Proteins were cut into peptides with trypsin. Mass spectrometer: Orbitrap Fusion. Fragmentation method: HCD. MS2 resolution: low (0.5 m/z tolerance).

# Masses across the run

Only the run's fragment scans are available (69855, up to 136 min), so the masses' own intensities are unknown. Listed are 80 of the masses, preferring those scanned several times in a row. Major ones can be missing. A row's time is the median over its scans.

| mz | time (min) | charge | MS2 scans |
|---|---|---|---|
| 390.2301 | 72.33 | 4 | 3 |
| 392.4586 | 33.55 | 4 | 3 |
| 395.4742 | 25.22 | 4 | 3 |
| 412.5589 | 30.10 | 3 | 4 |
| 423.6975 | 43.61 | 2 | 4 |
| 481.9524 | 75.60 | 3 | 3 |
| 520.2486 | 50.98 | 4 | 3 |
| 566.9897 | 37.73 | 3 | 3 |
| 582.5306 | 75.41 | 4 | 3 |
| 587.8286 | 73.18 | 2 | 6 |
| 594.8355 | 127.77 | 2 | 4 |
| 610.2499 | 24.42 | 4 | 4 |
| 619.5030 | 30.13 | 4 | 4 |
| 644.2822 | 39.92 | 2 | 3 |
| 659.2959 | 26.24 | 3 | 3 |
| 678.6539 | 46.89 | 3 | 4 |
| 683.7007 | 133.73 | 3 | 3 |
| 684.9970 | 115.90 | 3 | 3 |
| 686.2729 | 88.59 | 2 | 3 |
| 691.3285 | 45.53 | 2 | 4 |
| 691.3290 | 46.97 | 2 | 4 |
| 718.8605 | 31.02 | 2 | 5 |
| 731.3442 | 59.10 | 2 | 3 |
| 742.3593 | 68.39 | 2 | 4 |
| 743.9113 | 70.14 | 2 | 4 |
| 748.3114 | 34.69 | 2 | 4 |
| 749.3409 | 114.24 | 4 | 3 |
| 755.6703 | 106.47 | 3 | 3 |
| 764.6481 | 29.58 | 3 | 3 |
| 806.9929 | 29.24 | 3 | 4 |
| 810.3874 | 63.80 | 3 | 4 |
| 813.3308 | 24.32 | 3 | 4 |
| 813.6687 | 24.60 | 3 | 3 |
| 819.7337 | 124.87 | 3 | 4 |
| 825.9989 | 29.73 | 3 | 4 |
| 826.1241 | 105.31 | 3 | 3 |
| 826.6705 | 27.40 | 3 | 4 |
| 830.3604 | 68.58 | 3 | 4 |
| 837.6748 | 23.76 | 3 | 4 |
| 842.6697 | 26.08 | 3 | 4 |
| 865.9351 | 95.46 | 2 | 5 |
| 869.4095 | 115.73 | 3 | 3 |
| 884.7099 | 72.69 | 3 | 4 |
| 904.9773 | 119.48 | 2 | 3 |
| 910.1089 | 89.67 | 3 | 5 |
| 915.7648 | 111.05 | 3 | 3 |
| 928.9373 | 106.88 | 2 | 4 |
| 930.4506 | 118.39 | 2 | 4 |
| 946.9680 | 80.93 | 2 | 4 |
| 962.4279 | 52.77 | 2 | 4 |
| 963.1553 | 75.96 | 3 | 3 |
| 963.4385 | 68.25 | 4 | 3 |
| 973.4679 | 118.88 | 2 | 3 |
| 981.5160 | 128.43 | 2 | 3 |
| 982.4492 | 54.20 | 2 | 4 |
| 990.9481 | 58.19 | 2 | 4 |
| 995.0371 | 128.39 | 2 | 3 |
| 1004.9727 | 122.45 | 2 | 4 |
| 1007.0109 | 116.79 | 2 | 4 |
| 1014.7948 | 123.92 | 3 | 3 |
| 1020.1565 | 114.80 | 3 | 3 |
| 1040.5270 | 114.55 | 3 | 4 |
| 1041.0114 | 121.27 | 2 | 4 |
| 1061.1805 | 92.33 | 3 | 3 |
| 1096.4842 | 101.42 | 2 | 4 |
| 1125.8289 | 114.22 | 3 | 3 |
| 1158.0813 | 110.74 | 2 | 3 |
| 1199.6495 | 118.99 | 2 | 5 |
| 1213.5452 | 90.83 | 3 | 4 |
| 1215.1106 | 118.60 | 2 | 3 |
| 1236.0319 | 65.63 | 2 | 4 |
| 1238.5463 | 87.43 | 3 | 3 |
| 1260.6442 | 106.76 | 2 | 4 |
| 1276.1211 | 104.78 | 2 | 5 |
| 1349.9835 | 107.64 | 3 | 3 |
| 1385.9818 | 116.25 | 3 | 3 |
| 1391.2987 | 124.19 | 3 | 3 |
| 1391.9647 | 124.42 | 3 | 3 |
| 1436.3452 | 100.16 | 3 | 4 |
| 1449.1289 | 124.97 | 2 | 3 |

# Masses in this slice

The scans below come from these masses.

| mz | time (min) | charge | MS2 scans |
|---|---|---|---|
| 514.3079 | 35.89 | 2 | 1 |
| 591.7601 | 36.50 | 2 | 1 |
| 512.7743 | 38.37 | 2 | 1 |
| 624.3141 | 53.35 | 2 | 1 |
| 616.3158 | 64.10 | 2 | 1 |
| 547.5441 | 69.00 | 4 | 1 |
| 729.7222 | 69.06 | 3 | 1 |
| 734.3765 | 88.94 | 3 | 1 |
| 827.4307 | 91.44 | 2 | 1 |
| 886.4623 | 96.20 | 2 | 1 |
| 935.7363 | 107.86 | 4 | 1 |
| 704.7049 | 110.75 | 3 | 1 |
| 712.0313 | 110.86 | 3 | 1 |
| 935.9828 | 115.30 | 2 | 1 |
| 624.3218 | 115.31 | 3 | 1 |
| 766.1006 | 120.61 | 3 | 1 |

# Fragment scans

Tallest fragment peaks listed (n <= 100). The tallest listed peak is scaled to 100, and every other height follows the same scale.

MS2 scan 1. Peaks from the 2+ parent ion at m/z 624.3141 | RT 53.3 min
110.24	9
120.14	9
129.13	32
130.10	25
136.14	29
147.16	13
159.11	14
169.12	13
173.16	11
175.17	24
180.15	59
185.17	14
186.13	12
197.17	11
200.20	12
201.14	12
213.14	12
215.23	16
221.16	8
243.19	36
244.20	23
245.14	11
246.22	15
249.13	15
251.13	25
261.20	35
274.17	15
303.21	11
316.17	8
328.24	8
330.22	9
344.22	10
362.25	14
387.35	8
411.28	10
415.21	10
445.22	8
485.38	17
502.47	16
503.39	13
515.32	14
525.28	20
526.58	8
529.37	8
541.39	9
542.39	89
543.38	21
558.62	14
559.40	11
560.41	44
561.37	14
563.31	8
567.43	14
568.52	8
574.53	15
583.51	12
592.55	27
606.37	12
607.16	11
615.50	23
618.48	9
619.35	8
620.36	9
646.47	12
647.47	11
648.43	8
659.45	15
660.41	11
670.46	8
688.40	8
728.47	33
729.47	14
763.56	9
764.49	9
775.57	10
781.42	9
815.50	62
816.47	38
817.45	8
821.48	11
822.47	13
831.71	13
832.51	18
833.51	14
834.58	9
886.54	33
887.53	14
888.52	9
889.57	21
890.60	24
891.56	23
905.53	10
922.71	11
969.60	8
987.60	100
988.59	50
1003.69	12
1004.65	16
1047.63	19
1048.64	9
ID: LM[+15.9949]TASWPGNVR
Est. probability: 0.99
Peak labels: 987.60 y9, 542.39 y5, 815.50 y7, 988.59 y9 M+1, 816.47 y7 M+1, 243.19 b2-H2O, 261.20 b2, 886.54 y8, 728.47 y6, 175.17 y1, 615.50 prec-H2O²⁺, 543.38 y5 M+1, 274.17 y2, 362.25 b3, 729.47 y6 M+1, 159.11 imm W, 887.53 y8 M+1, 415.21 b4-H2O, 344.22 b3-H2O, 969.60 y9-H2O, 688.40 b6-H2O, 445.22 y4

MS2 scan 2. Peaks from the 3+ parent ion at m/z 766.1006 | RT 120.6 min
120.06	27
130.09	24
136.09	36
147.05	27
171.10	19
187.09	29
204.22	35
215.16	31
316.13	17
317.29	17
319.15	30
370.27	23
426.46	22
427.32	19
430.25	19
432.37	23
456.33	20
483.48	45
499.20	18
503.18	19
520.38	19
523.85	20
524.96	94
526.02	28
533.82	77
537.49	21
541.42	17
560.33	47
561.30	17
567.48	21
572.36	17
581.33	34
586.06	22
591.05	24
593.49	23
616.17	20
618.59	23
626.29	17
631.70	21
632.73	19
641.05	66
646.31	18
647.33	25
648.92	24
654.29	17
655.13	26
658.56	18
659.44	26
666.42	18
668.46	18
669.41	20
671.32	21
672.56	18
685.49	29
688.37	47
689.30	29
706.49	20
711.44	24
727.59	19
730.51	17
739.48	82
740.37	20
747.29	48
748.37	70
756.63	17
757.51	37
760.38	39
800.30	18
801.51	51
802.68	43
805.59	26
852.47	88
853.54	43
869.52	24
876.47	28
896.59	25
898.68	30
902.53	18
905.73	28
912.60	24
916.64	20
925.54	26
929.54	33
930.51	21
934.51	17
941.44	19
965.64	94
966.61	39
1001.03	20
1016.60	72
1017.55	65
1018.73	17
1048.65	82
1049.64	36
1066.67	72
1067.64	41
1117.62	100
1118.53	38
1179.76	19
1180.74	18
ID: RPAVLSDLLTITSQLQQLN[+0.9840]GK
Est. probability: 0.99
Peak labels: 1117.62 y10, 965.64 b9, 524.96 b10-H2O²⁺, 852.47 b8, 739.48 b7, 533.82 b10²⁺, 1066.67 b10, 1016.60 y9, 748.37 b14²⁺, 641.05 b12²⁺, 801.51 y7, 560.33 y5, 688.37 y6, 483.48 b9²⁺, 853.54 b8 M+1, 1067.64 b10 M+1, 760.38 prec-H2O³⁺, 966.61 b9 M+1, 1118.53 y10 M+1, 204.22 y2, 929.54 y8, 319.15 y3, 147.05 y1, 711.44 a7, 130.09 y1-NH3, 370.27 b7²⁺, 432.37 y4, 930.51 y8 M+1, 740.37 b7 M+1, 616.17 y11²⁺, 520.38 b5-NH3, 1179.76 b11, 666.42 y12²⁺, 561.30 y5 M+1

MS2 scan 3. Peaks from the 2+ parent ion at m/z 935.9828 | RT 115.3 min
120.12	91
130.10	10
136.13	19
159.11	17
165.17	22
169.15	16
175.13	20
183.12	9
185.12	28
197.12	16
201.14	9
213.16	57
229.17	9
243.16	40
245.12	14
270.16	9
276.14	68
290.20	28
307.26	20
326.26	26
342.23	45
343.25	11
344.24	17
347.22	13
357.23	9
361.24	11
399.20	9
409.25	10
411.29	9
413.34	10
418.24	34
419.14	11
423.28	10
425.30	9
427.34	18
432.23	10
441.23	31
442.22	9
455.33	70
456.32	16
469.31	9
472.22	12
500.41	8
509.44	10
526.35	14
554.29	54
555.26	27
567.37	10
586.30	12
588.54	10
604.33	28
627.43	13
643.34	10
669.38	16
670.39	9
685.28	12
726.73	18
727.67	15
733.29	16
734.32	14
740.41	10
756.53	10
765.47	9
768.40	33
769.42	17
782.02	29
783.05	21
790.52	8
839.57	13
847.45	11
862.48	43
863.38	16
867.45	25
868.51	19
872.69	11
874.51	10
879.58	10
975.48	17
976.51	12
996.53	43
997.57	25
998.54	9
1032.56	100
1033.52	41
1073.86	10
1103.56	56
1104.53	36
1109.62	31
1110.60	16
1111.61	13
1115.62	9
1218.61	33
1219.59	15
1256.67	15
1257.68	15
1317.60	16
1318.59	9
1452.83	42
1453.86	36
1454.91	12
ID: LVLEVVDAGIEEWGADR
Est. probability: 0.99
Peak labels: 1032.56 y9, 455.33 b4, 213.16 b2, 1103.56 y10, 554.29 b5, 862.48 y7, 1033.52 y9 M+1, 1104.53 y10 M+1, 418.24 y4, 768.40 b7, 1218.61 y11, 604.33 y5, 290.20 y2, 185.12 a2, 326.26 b3, 175.13 y1, 427.34 a4, 344.24 y3-NH3, 769.42 b7 M+1, 975.48 y8, 159.11 imm W, 456.32 b4 M+1, 733.29 y6, 863.38 y7 M+1, 1317.60 y12, 1219.59 y11 M+1, 526.35 a5, 839.57 b8, 586.30 y5-H2O, 976.51 y8 M+1, 419.14 y4 M+1, 361.24 y3, 740.41 a7, 879.58 y16²⁺, 1318.59 y12 M+1

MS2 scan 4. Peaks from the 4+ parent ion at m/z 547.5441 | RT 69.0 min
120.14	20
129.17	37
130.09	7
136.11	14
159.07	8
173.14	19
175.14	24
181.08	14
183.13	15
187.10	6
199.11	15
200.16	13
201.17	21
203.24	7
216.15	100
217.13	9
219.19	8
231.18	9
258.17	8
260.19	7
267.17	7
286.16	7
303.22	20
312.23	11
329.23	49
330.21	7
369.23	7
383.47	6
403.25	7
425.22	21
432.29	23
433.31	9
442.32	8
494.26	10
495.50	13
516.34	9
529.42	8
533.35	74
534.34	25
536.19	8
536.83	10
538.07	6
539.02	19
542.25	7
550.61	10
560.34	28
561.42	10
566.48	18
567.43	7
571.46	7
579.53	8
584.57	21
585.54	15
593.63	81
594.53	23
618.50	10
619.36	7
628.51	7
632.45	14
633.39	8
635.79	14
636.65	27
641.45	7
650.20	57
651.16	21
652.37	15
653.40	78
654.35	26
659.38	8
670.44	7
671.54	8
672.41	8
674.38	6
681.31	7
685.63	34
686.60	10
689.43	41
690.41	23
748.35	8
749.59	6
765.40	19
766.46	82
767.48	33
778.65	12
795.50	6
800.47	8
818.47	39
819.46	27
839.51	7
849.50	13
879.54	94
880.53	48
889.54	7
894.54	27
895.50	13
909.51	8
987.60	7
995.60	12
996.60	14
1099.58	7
ID: KAPILFHYTNLAEGVTEQR
Est. probability: 0.99
Peak labels: 593.63 b10²⁺ or y15³⁺, 533.35 y4, 650.20 b11²⁺, 689.43 y6, 818.47 y7, 685.63 b12²⁺, 819.46 y7 M+1, 534.34 y4 M+1, 175.14 y1, 690.41 y6 M+1, 432.29 y3, 584.57 b10-H2O²⁺, 303.22 y2, 120.14 imm F, 183.13 b2-NH3, 136.11 imm Y, 632.45 y5, 778.65 b14²⁺, 516.34 y4-NH3, 800.47 y7-H2O, 672.41 y6-NH3, 267.17 y4²⁺, 1099.58 y10-NH3, 670.44 b6, 286.16 y2-NH3

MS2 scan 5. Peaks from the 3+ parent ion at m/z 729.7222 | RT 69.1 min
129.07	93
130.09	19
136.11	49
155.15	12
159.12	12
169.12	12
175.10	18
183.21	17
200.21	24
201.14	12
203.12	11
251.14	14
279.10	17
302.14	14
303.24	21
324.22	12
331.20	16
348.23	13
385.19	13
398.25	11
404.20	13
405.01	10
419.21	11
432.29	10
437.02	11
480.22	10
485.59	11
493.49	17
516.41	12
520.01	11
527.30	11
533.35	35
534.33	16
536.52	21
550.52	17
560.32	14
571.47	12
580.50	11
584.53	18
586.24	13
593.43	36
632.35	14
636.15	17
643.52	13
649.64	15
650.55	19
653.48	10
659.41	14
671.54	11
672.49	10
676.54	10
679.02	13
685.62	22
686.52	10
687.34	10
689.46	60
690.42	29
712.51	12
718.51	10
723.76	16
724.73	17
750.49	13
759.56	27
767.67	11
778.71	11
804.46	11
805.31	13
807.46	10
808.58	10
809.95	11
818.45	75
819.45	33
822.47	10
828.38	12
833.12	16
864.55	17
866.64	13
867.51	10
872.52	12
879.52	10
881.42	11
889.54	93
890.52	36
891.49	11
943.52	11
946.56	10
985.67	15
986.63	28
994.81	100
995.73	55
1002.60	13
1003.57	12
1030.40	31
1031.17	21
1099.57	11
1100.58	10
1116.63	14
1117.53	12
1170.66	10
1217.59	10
The same neutral mass as scan 4, in a different charge state and at about the same time. The peaks in common include scan 4's b14²⁺, y1, y2, y3, y4, y5, y6 and y7.
ID: KAPILFHYTNLAEGVTEQR
Est. probability: 0.99
Peak labels: 994.81 y17²⁺, 889.54 y8, 818.45 y7, 689.46 y6, 136.11 imm Y, 593.43 b10²⁺, 890.52 y8 M+1, 533.35 y4, 819.45 y7 M+1, 1030.40 y18²⁺, 690.42 y6 M+1, 759.56 y13²⁺, 200.21 b2, 685.62 b12²⁺, 303.24 y2, 536.52 b9²⁺, 175.10 y1, 183.21 b2-NH3, 534.33 y4 M+1, 833.12 y14²⁺, 1116.63 y10, 632.35 y5, 1002.60 y9, 872.52 y8-NH3, 1117.53 y10 M+1, 778.71 b14²⁺, 807.46 b7, 1217.59 y11, 432.29 y3, 653.48 b6-NH3

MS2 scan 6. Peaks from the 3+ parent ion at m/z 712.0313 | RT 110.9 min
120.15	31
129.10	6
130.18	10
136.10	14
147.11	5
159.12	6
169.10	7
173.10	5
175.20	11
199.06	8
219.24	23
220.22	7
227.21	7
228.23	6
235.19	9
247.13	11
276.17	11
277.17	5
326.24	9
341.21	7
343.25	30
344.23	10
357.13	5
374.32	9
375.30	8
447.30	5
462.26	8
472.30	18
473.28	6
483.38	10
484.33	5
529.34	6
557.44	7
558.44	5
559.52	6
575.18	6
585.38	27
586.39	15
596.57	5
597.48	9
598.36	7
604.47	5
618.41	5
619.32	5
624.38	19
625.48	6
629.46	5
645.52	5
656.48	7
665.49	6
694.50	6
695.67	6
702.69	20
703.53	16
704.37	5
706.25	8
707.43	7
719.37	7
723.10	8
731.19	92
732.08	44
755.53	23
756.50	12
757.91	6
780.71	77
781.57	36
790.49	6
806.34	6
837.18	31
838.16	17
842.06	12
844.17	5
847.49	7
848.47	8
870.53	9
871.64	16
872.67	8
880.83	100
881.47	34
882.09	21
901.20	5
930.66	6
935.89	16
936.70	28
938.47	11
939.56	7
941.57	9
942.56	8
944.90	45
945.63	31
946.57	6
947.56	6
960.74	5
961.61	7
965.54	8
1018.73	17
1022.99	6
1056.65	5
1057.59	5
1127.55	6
ID: VFQSLVGPDLDADGLLEPAR, carrying a sodium ion in place of a proton (+21.982 Da) at an undetermined site
Est. probability: 0.90
Peak labels: 880.83 y17²⁺, 731.19 y14²⁺, 780.71 y15²⁺, 944.90 b18²⁺ or y18²⁺, 120.15 imm F, 837.18 y16²⁺, 343.25 y3, 585.38 y5, 755.53 y7, 219.24 a2, 702.69 y13²⁺, 472.30 y4, 871.64 y17-H2O²⁺, 756.50 y7 M+1, 247.13 b2, 175.20 y1, 483.38 b9²⁺, 597.48 b11²⁺, 870.53 y8, 326.24 y3-NH3, 941.57 y9, 965.54 b9, 462.26 b4, 656.48 b6-H2O, 557.44 b5-H2O, 473.28 y4 M+1, 1056.65 y10

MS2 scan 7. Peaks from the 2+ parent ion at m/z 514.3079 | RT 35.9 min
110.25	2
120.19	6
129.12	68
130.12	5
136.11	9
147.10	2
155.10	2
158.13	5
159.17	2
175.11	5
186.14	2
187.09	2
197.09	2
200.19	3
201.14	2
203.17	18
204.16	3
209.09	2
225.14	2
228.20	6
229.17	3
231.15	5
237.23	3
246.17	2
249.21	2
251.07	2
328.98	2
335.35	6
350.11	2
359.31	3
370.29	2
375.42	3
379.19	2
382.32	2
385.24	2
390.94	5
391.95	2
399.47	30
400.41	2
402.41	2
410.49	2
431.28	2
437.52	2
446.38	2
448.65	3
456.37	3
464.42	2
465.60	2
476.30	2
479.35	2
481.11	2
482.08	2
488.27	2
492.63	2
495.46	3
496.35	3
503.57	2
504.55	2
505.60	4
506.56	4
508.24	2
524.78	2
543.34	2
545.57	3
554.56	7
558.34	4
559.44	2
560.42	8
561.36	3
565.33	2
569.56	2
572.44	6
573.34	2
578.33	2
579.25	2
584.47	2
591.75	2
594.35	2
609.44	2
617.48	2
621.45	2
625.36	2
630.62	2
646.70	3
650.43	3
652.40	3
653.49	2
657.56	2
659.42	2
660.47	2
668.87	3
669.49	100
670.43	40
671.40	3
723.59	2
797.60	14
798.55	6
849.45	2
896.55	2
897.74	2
ID: MVKPGINLR
Est. probability: 0.90
Peak labels: 669.49 y6, 670.43 y6 M+1, 399.47 y7²⁺, 203.17 a2, 797.60 y7, 798.55 y7 M+1, 572.44 y5, 175.11 y1, 231.15 b2, 158.13 y1-NH3, 496.35 b5-NH3, 652.40 y6-NH3, 456.37 b4, 359.31 b3, 896.55 y8, 402.41 y3, 573.34 y5 M+1, 897.74 y8 M+1

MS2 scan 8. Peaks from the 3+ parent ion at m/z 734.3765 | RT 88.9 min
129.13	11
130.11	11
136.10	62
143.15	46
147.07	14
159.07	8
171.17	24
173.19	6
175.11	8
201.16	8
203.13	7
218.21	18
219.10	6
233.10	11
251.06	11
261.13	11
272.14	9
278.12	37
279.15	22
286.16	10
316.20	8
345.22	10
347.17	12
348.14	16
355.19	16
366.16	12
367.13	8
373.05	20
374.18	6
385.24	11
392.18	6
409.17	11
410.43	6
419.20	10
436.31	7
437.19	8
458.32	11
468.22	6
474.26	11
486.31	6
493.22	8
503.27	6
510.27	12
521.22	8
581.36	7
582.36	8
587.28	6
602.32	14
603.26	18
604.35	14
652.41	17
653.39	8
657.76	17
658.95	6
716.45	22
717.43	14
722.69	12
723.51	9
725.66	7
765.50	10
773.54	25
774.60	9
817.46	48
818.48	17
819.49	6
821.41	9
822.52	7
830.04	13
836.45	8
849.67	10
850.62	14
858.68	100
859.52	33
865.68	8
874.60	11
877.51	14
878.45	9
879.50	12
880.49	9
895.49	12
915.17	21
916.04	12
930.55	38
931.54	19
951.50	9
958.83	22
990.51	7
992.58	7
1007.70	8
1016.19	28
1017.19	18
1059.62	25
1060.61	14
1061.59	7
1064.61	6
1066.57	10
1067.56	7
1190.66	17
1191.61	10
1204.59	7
ID: GLDSIGLTLQHDDAIAAYEAK
Est. probability: 0.99
Peak labels: 858.68 y16²⁺, 136.10 imm Y, 143.15 a2, 1016.19 y19²⁺, 773.54 y14²⁺, 171.17 b2, 958.83 y18²⁺, 915.17 y17²⁺, 373.05 b4, 218.21 y2, 652.41 y6, 355.19 b4-H2O, 147.07 y1, 602.32 y11²⁺, 830.04 y15²⁺, 510.27 y4, 347.17 y3, 129.13 y1-H2O, 1066.57 y10, 286.16 b3, 765.50 y7, 951.50 y9, 201.16 y2-NH3, 653.39 y6 M+1, 493.22 y4-NH3, 836.45 y8, 581.36 y5, 1067.56 y10 M+1, 992.58 b19²⁺, 374.18 b4 M+1, 468.22 b5-H2O, 486.31 b5

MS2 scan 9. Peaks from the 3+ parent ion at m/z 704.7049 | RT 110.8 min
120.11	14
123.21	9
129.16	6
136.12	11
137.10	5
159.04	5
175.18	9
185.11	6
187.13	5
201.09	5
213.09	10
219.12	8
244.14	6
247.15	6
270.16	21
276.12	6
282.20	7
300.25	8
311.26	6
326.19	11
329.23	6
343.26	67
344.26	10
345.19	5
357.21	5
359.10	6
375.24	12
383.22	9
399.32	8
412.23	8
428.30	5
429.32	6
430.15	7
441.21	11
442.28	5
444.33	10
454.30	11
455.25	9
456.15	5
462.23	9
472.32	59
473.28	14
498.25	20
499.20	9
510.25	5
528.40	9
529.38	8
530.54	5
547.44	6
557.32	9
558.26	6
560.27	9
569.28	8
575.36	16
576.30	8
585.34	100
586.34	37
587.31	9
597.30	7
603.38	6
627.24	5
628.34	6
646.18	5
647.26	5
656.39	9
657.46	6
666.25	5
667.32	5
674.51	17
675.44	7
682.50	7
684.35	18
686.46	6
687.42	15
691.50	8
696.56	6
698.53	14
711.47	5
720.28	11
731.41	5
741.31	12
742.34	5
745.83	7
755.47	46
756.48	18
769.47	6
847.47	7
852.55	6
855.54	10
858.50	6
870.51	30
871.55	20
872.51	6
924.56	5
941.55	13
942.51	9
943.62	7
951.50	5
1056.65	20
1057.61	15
Relative to scan 6, this peptide measures about 21.98 Da lighter. The peaks in common include scan 6's b4, y1, y3, y4, y5, y7, y8 and y9. Moved by the same mass, divided by the ion's charge: that scan's y13²⁺ to 691.50, y15²⁺ to 769.47.
ID: VFQSLVGPDLDADGLLEPAR
Est. probability: 0.99
Peak labels: 585.34 y5, 343.26 y3, 472.32 y4, 755.47 y7, 870.51 y8, 871.55 y8 M+1, 1056.65 b10 or y10, 756.48 y7 M+1, 674.51 b6, 575.36 b5, 698.53 y6, 120.11 imm F, 473.28 y4 M+1, 941.55 y9, 375.24 b3, 326.19 y3-NH3, 454.30 y4-H2O, 444.33 b4-H2O, 656.39 b6-H2O, 175.18 y1, 942.51 y9 M+1, 462.23 b4, 557.32 b5-H2O, 219.12 a2, 691.50 y13²⁺, 675.44 b6 M+1, 852.55 y8-H2O, 769.47 y15²⁺, 247.15 b2, 731.41 b7, 357.21 b3-H2O

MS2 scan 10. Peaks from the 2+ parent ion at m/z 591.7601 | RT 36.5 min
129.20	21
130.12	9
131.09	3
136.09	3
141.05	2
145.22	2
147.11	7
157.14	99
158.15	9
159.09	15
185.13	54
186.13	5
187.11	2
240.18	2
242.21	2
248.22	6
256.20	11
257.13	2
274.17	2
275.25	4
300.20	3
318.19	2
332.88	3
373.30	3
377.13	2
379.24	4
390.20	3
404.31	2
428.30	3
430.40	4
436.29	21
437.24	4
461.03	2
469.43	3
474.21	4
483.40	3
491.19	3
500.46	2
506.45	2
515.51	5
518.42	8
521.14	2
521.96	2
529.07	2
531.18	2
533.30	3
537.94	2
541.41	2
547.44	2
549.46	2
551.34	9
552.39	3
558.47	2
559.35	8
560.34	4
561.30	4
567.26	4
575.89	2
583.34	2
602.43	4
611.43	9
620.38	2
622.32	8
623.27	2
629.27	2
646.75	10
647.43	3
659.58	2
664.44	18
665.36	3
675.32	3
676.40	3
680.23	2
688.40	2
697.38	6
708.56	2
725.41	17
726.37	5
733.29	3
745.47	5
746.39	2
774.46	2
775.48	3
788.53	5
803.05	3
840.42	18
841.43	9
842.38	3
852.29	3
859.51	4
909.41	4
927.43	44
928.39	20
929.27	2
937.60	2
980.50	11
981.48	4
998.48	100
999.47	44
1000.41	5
ID: AIASDCADGMTK
Est. probability: 0.90
Peak labels: 998.48 y10, 157.14 a2, 185.13 b2, 927.43 y9, 999.47 y10 M+1, 129.20 y1-H2O, 436.29 y4, 928.39 y9 M+1, 840.42 y8, 725.41 y7, 256.20 b3, 980.50 y10-H2O, 551.34 y5, 841.43 y8 M+1, 622.32 y6, 147.11 y1, 248.22 y2, 726.37 y7 M+1, 437.24 y4 M+1, 561.30 b6, 909.41 y9-H2O, 379.24 y3, 552.39 y5 M+1, 623.27 y6 M+1

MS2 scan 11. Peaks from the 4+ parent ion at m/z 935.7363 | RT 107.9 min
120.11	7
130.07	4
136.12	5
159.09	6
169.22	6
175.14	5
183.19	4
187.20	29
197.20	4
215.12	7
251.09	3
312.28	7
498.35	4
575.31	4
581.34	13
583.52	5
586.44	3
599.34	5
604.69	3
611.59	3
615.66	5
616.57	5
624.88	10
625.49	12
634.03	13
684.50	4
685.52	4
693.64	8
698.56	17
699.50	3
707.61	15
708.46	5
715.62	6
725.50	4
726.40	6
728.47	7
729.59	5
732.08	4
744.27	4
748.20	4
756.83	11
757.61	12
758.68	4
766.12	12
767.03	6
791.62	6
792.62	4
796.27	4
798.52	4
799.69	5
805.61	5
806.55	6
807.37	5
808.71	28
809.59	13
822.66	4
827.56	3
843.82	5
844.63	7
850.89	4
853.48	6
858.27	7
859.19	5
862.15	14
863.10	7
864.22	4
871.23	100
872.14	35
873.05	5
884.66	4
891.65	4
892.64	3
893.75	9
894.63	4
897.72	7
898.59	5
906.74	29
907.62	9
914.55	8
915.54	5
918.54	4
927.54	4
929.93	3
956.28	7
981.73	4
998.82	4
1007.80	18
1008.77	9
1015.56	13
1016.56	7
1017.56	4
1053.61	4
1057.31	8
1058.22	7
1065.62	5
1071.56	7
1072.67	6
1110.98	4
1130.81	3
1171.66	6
ID: TIPVDSLGRPLETTFVCVAPLTGNSGVTWETSHVR
Est. probability: 0.90
Peak labels: 871.23 y16²⁺, 906.74 y17²⁺ or b17-H2O²⁺, 187.20 a2, 1007.80 y19²⁺, 1015.56 y8, 581.34 y5-H2O, 766.12 y14²⁺, 914.55 y7, 215.12 b2, 728.47 y6, 1016.56 y8 M+1, 120.11 imm F, 312.28 b3, 726.40 b7, 1171.66 y10, 159.09 imm W, 599.34 y5, 175.14 y1

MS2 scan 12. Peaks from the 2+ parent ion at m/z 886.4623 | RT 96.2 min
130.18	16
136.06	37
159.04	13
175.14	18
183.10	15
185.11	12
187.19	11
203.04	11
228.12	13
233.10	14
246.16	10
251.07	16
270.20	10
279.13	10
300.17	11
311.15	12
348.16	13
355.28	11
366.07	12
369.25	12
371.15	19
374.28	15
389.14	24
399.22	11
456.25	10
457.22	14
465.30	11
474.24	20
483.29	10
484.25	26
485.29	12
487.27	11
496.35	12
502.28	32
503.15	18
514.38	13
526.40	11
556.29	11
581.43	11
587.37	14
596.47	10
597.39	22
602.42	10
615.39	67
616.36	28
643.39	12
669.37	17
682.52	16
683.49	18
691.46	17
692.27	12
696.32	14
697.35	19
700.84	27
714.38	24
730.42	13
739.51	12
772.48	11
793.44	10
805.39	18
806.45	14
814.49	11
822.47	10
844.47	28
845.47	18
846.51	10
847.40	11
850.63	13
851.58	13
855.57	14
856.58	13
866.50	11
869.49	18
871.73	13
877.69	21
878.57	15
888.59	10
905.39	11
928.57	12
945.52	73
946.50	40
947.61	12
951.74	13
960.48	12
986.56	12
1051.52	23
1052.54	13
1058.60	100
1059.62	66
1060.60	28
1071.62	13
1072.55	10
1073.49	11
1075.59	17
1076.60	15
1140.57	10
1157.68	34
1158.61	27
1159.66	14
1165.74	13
ID: DSEGLLVLTNDGALQAR
Est. probability: 0.99
Peak labels: 1058.60 y10, 945.52 y9, 615.39 y6, 1059.62 y10 M+1, 946.50 y9 M+1, 1157.68 y11, 502.28 b5, 844.47 y8, 616.36 y6 M+1, 1158.61 y11 M+1, 484.25 b5-H2O, 714.38 b7, 389.14 b4, 597.39 y6-H2O or b6-H2O, 877.69 prec-H2O²⁺, 474.24 a5, 371.15 b4-H2O, 175.14 y1 or a2, 845.47 y8 M+1, 374.28 y3, 587.37 a6, 696.32 b7-H2O, 730.42 y7, 928.57 b9, 185.11 b2-H2O, 485.29 b5-H2O M+1, 203.04 b2, 487.27 y4, 246.16 y2

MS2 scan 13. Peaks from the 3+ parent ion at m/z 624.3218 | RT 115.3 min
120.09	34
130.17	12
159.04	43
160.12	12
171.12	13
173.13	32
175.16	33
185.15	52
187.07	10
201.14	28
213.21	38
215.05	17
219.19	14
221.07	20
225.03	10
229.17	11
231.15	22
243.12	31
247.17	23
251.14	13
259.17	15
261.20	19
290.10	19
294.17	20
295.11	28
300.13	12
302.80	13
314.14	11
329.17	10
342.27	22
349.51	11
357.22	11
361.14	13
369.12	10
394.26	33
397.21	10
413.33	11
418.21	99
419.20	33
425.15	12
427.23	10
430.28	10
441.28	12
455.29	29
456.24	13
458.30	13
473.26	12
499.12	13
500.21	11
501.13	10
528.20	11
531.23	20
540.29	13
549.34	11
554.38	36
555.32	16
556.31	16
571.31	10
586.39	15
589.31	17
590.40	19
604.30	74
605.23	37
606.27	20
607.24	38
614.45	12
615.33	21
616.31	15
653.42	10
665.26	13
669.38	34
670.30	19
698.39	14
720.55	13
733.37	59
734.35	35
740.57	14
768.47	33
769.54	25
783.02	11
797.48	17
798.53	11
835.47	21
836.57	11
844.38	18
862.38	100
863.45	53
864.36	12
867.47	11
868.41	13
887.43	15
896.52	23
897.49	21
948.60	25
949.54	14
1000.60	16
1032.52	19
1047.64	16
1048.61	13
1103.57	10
Same neutral mass as scan 3, in a different charge state and at about the same time. The peaks in common include that scan's y2, y3, y4, y5, y6, y7, y9 and y10.
ID: LVLEVVDAGIEEWGADR
Est. probability: 0.99
Peak labels: 862.38 y7, 418.21 y4, 604.30 y5, 733.37 y6, 863.45 y7 M+1, 185.15 a2, 159.04 imm W, 213.21 b2, 605.23 y5 M+1, 554.38 b5, 734.35 y6 M+1, 768.47 b7, 175.16 y1, 419.20 y4 M+1, 455.29 b4, 896.52 b9, 1032.52 y9, 290.10 y2, 844.38 y7-H2O, 555.32 b5 M+1, 361.14 y3, 653.42 b6, 1103.57 y10

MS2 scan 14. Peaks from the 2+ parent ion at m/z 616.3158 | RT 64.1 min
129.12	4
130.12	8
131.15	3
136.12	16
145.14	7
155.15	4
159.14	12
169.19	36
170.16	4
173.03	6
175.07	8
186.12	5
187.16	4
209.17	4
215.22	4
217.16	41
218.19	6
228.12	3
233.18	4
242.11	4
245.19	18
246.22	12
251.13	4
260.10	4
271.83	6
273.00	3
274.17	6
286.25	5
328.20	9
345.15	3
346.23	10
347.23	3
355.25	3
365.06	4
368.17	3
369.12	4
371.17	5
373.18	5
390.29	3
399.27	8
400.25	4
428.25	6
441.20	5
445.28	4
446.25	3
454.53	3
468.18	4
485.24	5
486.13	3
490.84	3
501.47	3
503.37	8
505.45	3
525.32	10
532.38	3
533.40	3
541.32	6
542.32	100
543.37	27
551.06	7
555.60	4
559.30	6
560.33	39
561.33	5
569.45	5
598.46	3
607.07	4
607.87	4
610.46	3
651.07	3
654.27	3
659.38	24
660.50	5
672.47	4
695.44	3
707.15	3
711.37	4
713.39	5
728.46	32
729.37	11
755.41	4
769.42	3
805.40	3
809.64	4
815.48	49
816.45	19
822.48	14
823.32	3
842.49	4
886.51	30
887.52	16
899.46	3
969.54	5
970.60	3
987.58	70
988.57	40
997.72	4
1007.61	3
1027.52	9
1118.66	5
Relative to scan 1, the neutral mass is about 16.00 Da lighter. The peaks in common include that scan's y1, y2, y4, y5, y6, y7, y8 and y9. Moved by the same mass: scan 1's b2 to 245.19, b3 to 346.23.
ID: LMTASWPGNVR
Est. probability: 0.99
Peak labels: 542.32 y5, 987.58 y9, 815.48 y7, 217.16 a2, 988.57 y9 M+1, 728.46 y6, 886.51 y8, 543.37 y5 M+1, 816.45 y7 M+1, 245.19 b2, 887.52 y8 M+1, 159.14 imm W, 729.37 y6 M+1, 346.23 b3, 525.32 y5-NH3, 328.20 b3-H2O, 175.07 y1, 399.27 b4-H2O, 428.25 y4-NH3, 274.17 y2, 1118.66 y10, 969.54 y9-H2O, 445.28 y4, 672.47 b6-H2O, 711.37 y6-NH3, 769.42 b7-H2O

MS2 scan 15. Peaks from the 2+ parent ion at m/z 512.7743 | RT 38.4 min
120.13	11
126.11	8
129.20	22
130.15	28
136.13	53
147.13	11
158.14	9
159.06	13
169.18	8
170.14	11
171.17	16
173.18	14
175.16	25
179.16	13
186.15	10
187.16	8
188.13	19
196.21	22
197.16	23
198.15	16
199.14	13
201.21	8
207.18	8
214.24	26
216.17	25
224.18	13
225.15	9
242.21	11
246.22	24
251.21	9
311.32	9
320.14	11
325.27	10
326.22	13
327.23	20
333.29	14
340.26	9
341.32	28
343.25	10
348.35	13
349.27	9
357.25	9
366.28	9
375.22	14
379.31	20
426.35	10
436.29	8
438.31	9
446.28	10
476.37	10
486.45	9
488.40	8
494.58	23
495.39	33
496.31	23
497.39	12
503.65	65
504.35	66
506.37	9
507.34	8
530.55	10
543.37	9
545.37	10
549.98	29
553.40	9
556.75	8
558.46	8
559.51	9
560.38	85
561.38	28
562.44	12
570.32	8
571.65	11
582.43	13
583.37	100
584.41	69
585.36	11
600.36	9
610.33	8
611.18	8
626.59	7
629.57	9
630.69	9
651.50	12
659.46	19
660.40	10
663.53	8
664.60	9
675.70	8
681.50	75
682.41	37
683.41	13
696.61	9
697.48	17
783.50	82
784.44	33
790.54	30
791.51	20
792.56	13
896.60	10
ID: QLTVSYASR
Est. probability: 0.99
Peak labels: 583.37 y5, 783.50 y7, 503.65 prec-H2O²⁺, 136.13 imm Y, 682.41 y6, 784.44 y7 M+1, 214.24 a2, 175.16 y1, 496.31 y4, 333.29 y3, 224.18 b2-H2O, 683.41 y6 M+1, 326.22 b3-NH3, 242.21 b2, 343.25 b3, 896.60 y8, 325.27 b3-H2O, 158.14 y1-NH3

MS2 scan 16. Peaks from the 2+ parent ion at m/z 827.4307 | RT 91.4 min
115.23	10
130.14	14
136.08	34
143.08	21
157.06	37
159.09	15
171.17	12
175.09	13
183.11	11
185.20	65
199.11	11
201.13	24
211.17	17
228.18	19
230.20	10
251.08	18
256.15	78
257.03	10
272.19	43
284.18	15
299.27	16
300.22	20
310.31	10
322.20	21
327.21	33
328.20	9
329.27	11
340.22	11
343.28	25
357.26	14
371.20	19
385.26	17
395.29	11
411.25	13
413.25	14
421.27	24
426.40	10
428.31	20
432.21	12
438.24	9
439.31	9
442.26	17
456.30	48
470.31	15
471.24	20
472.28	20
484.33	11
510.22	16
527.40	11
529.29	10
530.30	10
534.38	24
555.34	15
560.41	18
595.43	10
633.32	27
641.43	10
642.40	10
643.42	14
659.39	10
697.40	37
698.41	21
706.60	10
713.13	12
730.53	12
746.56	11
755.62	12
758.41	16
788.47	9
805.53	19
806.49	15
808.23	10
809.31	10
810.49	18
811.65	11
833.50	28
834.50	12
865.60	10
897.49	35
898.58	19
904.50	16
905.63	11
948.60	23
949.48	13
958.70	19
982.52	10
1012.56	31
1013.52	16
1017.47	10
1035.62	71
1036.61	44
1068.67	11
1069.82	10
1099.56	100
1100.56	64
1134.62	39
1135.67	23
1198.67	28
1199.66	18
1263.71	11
ID: ALAAEVSDSLYLVM[+15.9949]R
Est. probability: 0.99
Peak labels: 1099.56 y9, 256.15 b3, 185.20 b2, 1100.56 y9 M+1, 456.30 b5, 697.40 y5, 157.06 a2 or y1-H2O, 897.49 y7, 136.08 imm Y, 327.21 b4, 1012.56 y8, 1198.67 y10, 534.38 y4, 421.27 y3, 322.20 y2, 698.41 y5 M+1, 428.31 a5, 898.58 y7 M+1, 228.18 a3, 1199.66 y10 M+1, 810.49 y6, 1013.52 y8 M+1, 299.27 a4, 555.34 b6, 175.09 y1, 811.65 y6 M+1, 527.40 a6, 438.24 b5-H2O

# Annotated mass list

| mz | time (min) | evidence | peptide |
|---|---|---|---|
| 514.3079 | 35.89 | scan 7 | MVKPGINLR |
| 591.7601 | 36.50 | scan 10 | AIASDCADGMTK |
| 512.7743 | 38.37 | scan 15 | QLTVSYASR |
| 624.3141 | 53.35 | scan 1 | LM[+15.9949]TASWPGNVR |
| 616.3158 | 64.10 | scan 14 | LMTASWPGNVR |
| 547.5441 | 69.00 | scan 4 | KAPILFHYTNLAEGVTEQR |
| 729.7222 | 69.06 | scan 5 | KAPILFHYTNLAEGVTEQR |
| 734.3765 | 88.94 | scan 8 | GLDSIGLTLQHDDAIAAYEAK |
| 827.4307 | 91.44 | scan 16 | ALAAEVSDSLYLVM[+15.9949]R |
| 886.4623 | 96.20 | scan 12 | DSEGLLVLTNDGALQAR |
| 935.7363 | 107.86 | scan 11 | TIPVDSLGRPLETTFVCVAPLTGNSGVTWETSHVR |
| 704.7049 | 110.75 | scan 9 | VFQSLVGPDLDADGLLEPAR |
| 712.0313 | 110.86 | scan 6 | VFQSLVGPDLDADGLLEPAR with a sodium ion in place of a proton (+21.982 Da); the site is not settled |
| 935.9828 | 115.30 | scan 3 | LVLEVVDAGIEEWGADR |
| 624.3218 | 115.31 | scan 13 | LVLEVVDAGIEEWGADR |
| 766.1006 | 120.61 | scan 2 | RPAVLSDLLTITSQLQQLN[+0.9840]GK |